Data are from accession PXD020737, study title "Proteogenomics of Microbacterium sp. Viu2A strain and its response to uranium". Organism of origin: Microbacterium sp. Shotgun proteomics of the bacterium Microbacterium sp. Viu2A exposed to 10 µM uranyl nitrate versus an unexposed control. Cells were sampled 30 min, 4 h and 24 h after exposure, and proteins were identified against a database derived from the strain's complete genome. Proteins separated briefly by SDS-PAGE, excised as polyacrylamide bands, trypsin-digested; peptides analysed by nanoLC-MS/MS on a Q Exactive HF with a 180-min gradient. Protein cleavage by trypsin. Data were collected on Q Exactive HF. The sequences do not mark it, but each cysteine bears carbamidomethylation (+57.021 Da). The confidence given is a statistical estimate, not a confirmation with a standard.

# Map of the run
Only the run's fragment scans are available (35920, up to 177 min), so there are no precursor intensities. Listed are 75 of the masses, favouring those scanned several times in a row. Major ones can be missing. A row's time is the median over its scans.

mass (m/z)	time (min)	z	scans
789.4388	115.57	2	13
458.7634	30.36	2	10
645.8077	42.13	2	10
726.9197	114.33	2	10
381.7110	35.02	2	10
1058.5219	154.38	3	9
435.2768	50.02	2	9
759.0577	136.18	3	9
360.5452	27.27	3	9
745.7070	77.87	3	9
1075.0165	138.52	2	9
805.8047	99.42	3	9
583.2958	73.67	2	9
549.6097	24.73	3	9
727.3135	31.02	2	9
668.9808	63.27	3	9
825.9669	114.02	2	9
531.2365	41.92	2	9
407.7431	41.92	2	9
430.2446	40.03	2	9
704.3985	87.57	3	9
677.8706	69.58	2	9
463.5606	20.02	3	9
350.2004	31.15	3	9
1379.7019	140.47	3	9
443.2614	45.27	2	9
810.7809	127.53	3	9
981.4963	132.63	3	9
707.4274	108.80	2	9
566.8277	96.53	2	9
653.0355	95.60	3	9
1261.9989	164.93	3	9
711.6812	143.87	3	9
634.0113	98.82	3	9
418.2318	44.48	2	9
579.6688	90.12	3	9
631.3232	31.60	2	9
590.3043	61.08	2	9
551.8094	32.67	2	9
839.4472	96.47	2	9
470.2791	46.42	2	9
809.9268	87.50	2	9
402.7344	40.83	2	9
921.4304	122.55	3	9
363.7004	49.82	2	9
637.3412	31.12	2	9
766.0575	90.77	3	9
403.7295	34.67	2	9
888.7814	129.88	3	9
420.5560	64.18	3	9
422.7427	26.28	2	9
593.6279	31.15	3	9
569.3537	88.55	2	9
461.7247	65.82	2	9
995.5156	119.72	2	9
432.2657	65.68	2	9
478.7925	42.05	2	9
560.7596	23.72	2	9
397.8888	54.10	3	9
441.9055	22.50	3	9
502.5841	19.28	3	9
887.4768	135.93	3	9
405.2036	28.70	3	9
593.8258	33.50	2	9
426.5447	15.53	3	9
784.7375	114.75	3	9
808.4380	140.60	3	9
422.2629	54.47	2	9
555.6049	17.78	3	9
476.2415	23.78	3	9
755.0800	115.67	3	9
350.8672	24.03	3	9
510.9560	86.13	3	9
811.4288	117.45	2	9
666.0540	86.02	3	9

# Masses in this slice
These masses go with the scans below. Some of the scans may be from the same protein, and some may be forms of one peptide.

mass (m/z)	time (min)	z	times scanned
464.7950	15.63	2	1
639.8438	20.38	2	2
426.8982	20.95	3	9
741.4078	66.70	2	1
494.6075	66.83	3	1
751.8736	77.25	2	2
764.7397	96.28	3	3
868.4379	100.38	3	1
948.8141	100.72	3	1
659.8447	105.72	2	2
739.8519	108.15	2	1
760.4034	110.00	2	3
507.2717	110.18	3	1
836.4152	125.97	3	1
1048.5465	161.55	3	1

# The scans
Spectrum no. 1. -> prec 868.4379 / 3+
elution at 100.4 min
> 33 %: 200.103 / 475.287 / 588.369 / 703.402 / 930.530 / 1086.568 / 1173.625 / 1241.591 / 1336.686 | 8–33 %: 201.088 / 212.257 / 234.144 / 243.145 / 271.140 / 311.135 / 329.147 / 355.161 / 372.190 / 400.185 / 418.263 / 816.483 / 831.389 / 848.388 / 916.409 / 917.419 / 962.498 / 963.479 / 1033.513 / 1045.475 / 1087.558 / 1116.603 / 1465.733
Proposed peptide: unidentified
Some peaks fit a peptide that may have been co-isolated: AGAAEYGWNIDLGAISK [z=2] - 200.10: b_3; 234.14: y_2; 271.14: b_4; 400.19: b_5; 418.26: y_4; 475.29: y_5; 588.37: y_6; 703.40: y_7; 816.48: y_8; 930.53: y_9; 1116.60: y_10; 1173.63: y_11; 1336.69: y_12; 1465.73: y_13

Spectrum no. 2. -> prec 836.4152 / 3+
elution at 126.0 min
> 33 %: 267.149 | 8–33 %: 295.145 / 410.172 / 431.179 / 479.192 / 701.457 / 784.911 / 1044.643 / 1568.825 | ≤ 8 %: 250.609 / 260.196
Proposed peptide: FFDSIDDVPMHCITQGLGTILK
Probability correct: 0.60
Peak assignments: 260.20: y_2; 267.15: a_2; 295.15: b_2; 410.17: b_3; 431.18: internal-DSID; 479.19: b_4-H2O; 701.46: y_7; 784.91: y_14++; 1568.83: y_14

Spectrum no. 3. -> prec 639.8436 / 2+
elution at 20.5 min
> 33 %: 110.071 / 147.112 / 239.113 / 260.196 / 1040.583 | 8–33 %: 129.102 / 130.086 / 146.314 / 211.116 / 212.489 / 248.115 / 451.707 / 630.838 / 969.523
Proposed peptide: HTAHDGTVTVLK
Probability correct: 0.90
Peak assignments: 110.07: immonium H; 129.10: y_1-H2O; 130.09: y_1-NH3; 147.11: y_1; 211.12: a_2; 239.11: b_2; 260.20: y_2; 451.71: b_9-H2O++; 630.84: prec-H2O++; 969.52: y_9; 1040.58: y_10

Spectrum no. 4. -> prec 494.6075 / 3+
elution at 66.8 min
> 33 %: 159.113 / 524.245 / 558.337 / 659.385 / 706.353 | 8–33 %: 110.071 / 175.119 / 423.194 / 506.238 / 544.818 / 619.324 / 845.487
Proposed peptide: HGLDTISVTGNVLR
Probability correct: 0.90
Peak assignments: 110.07: immonium H; 175.12: y_1; 423.19: b_4; 506.24: b_5-H2O; 524.25: b_5; 558.34: y_5; 619.32: b_6-H2O; 659.39: y_6; 706.35: b_7-H2O; 845.49: y_8

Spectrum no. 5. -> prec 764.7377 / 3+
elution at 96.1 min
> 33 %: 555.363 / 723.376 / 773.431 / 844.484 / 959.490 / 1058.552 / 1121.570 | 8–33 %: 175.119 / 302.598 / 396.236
Proposed peptide: GTTNLHVPSDVIVDASMPALVR
Probability correct: 0.90
Peak assignments: 175.12: y_1; 555.36: y_5; 723.38: b_7; 773.43: y_7; 844.48: y_8; 959.49: y_9; 1058.55: y_10; 1121.57: b_11

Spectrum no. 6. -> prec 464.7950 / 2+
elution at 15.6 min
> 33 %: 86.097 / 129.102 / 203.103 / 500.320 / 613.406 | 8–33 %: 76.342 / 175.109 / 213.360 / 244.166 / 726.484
Proposed peptide: TTIIGAKPK
Probability correct: 0.99
Peak assignments: 86.10: immonium L/I; 129.10: y_1-H2O; 175.11: a_2; 203.10: b_2; 244.17: y_2; 500.32: y_5; 613.41: y_6; 726.48: y_7

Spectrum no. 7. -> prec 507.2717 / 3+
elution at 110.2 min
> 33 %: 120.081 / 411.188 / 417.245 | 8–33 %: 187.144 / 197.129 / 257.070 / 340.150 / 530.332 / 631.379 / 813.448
Proposed peptide: ELDAFLAETLAQAK
Probability correct: 0.60
Peak assignments: 120.08: immonium F; 340.15: b_3-H2O; 411.19: b_4-H2O; 417.25: y_4; 530.33: y_5; 631.38: y_6; 813.45: y_8-H2O

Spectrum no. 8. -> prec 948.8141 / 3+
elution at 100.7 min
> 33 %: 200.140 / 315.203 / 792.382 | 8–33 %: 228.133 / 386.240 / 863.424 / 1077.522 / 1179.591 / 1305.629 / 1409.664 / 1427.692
Proposed peptide: QVIGDADRLEVTELDLDVAGDAYAPAK
Probability correct: 0.90
Peak assignments: 200.14: a_2; 228.13: b_2; 315.20: y_3; 386.24: y_4; 792.38: y_8; 863.42: y_9; 1077.52: y_11; 1179.59: b_11-NH3; 1305.63: y_13

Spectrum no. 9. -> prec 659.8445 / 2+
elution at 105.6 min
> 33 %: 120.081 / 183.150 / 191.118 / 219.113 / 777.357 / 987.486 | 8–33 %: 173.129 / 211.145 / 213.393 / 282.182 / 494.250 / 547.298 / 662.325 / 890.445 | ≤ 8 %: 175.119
Proposed peptide: FALPIDDMLQR
Probability correct: 0.99
Peak assignments: 120.08: immonium F; 175.12: y_1; 183.15: internal-LP-CO; 191.12: a_2; 211.15: internal-LP; 219.11: b_2; 282.18: internal-ALP; 494.25: y_8++; 547.30: y_4; 662.33: y_5; 777.36: y_6; 890.45: y_7; 987.49: y_8

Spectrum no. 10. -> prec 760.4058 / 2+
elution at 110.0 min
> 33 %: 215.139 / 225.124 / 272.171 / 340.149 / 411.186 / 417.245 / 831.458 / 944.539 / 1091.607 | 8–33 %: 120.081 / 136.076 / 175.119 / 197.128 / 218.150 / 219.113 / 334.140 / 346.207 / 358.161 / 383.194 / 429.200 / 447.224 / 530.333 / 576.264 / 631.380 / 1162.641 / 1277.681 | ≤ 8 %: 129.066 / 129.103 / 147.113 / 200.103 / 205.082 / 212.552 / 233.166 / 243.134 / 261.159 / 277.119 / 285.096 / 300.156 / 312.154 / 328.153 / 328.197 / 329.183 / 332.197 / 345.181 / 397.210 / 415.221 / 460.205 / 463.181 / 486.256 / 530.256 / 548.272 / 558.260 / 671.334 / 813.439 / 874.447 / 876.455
Proposed peptide: ELDAFLAETLAQAK
Probability correct: 0.99
Peak assignments: 120.08: immonium F; 129.10: y_1-H2O; 147.11: y_1; 200.10: internal-AQ; 215.14: a_2; 218.15: y_2; 219.11: internal-AF; 225.12: b_2-H2O; 233.17: internal-FL-CO; 243.13: b_2; 261.16: internal-FL; 300.16: internal-LDA; 328.20: y_3-H2O; 329.18: y_3-NH3; 332.20: internal-AFL; 334.14: internal-DAF; 340.15: b_3-H2O; 346.21: y_3; 358.16: b_3; 411.19: b_4-H2O; 415.22: internal-LAET; 417.25: y_4; 429.20: b_4; 447.22: internal-LDAF; 530.33: y_5; 548.27: a_5; 558.26: b_5-H2O; 576.26: b_5; 631.38: y_6; 671.33: b_6-H2O; 813.44: y_8-H2O; 831.46: y_8; 944.54: y_9; 1091.61: y_10; 1162.64: y_11; 1277.68: y_12

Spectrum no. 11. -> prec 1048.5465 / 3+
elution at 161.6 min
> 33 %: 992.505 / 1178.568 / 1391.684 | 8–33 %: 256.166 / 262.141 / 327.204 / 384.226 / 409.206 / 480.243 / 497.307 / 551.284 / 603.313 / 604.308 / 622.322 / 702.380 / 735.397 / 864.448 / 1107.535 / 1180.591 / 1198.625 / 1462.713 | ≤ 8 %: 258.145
Proposed peptide: LAAAGLSANDGLGSILSGLANVADGAEIAAAFDK
Probability correct: 0.99
Peak assignments: 256.17: b_3; 258.15: internal-GLS; 262.14: y_2; 327.20: b_4; 384.23: b_5; 409.21: y_3; 480.24: y_4; 497.31: b_6; 551.28: y_5; 604.31: y_6-H2O; 622.32: y_6; 735.40: y_7; 864.45: y_8; 992.51: y_10; 1107.54: y_11; 1178.57: y_12; 1180.59: b_14-H2O; 1391.68: y_14; 1462.71: y_15

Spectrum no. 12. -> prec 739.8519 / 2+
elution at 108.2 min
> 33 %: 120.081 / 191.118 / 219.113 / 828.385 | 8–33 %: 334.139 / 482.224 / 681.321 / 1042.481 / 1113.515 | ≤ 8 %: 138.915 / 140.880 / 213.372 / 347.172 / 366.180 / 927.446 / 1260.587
Proposed peptide: AFFADVFAQYGDK
Probability correct: 0.99
Peak assignments: 120.08: immonium F; 191.12: a_2; 219.11: b_2; 334.14: internal-FAD; 347.17: internal-FAQ; 366.18: b_3; 482.22: y_4; 681.32: y_6; 828.39: y_7; 927.45: y_8; 1042.48: y_9; 1113.52: y_10; 1260.59: y_11

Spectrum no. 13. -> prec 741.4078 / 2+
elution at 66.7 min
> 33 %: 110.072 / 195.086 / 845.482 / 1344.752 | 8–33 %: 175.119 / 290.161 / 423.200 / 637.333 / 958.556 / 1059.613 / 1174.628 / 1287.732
The same neutral mass as scan 4, in a different charge state and at about the same time. Recurring here: scan 4's b_4, y_1 and y_8.
Proposed peptide: HGLDTISVTGNVLR
Probability correct: 0.99
Peak assignments: 110.07: immonium H; 175.12: y_1; 195.09: b_2; 290.16: b_3-H2O; 423.20: b_4; 637.33: b_6; 845.48: y_8; 958.56: y_9; 1059.61: y_10; 1174.63: y_11; 1287.73: y_12; 1344.75: y_13

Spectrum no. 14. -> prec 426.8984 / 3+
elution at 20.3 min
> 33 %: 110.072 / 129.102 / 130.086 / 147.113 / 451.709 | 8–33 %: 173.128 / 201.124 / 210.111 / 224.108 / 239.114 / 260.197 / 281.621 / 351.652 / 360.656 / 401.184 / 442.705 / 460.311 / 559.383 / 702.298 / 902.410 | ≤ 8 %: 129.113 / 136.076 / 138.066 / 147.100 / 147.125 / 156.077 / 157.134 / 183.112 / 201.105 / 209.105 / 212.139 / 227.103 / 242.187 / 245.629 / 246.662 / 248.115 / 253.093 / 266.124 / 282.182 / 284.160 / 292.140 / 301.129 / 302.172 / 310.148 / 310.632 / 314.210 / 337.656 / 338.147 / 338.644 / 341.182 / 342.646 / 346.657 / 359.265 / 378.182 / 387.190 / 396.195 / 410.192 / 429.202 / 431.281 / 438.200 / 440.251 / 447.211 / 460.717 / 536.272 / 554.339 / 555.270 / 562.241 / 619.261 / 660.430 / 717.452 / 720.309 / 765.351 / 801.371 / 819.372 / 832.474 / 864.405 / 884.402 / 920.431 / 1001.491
The same neutral mass as scan 3, at another charge and at about the same time. Shared peaks include scan 3's b_2, y_1 and y_2.
Proposed peptide: HTAHDGTVTVLK
Probability correct: 0.99
Peak assignments: 110.07: immonium H; 129.10: y_1-H2O; 130.09: y_1-NH3; 147.11: y_1; 173.13: internal-TV-CO; 183.11: internal-TV-H2O; 201.12: internal-TV; 209.11: internal-AH; 224.11: b_4++; 239.11: b_2; 242.19: y_2-H2O; 253.09: internal-HD; 260.20: y_2; 281.62: b_5++; 284.16: internal-TVT-H2O; 292.14: b_3-H2O; 301.13: b_6-H2O++; 302.17: internal-TVT; 310.15: b_3; 314.21: internal-TVL; 351.65: b_7-H2O++; 359.27: y_3; 360.66: b_7++; 401.18: b_8-H2O++; 410.19: b_8++; 429.20: b_4-H2O; 447.21: b_4; 451.71: b_9-H2O++; 460.31: y_4; 460.72: b_9++; 559.38: y_5; 562.24: b_5; 619.26: b_6; 660.43: y_6; 702.30: b_7-H2O; 717.45: y_7; 720.31: b_7; 801.37: b_8-H2O; 819.37: b_8; 832.47: y_8; 902.41: b_9-H2O; 920.43: b_9; 1001.49: b_10-H2O

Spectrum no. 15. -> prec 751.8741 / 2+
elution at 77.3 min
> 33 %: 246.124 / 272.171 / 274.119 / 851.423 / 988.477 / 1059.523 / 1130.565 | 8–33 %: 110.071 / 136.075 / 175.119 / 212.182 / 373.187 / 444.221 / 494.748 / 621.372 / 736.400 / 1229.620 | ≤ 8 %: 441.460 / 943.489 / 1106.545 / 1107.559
Proposed peptide: SWVAAHDDVLSFR
Probability correct: 0.99
Peak assignments: 110.07: immonium H; 175.12: y_1; 246.12: a_2; 274.12: b_2; 373.19: b_3; 444.22: b_4; 494.75: y_8++; 621.37: y_5; 736.40: y_6; 851.42: y_7; 988.48: y_8; 1059.52: y_9; 1130.57: y_10; 1229.62: y_11

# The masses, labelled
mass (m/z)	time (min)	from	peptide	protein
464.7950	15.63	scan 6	TTIIGAKPK	trxA
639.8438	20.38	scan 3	HTAHDGTVTVLK	a variant or close relative of Isocitrate dehydrogenase [NADP] (A0A4Y4B897)
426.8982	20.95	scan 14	HTAHDGTVTVLK	a variant or close relative of Isocitrate dehydrogenase [NADP] (A0A4Y4B897)
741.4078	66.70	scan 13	HGLDTISVTGNVLR	Isocitrate dehydrogenase [NADP] (A0A4Y4B897)
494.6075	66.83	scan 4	HGLDTISVTGNVLR	Isocitrate dehydrogenase [NADP] (A0A4Y4B897)
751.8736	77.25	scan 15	SWVAAHDDVLSFR	Isocitrate dehydrogenase [NADP] (A0A4Y4B897)
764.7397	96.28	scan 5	GTTNLHVPSDVIVDASMPALVR	Isocitrate dehydrogenase [NADP] (A0A4Y4B897)
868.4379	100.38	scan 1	unlabelled	-
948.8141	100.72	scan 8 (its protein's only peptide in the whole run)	QVIGDADRLEVTELDLDVAGDAYAPAK	Dihydrofolate reductase (A0AAD3X4K2) (rests on one peptide)
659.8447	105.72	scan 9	FALPIDDMLQR	DUF3071 domain-containing protein (A0AAD3X8H6)
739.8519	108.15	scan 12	AFFADVFAQYGDK	Isocitrate dehydrogenase [NADP] (A0A4Y4B897)
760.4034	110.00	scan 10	ELDAFLAETLAQAK	Isocitrate dehydrogenase [NADP] (A0A4Y4B897)
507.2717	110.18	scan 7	ELDAFLAETLAQAK (uncertain)	Isocitrate dehydrogenase [NADP] (A0A4Y4B897), if the peptide is right
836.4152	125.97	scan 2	FFDSIDDVPMHCITQGLGTILK (uncertain)	nagB, if the peptide is right
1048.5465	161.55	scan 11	LAAAGLSANDGLGSILSGLANVADGAEIAAAFDK	Isocitrate dehydrogenase [NADP] (A0A4Y4B897)

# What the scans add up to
- Scans 3, 4, 5, 10, 11, 12, 13, 14 and 15: 7 peptides of Isocitrate dehydrogenase [NADP] (MLI01_13220, A0A4Y4B897, Microbacterium maritypicum) or of its close relatives. Scan 7 may belong here too.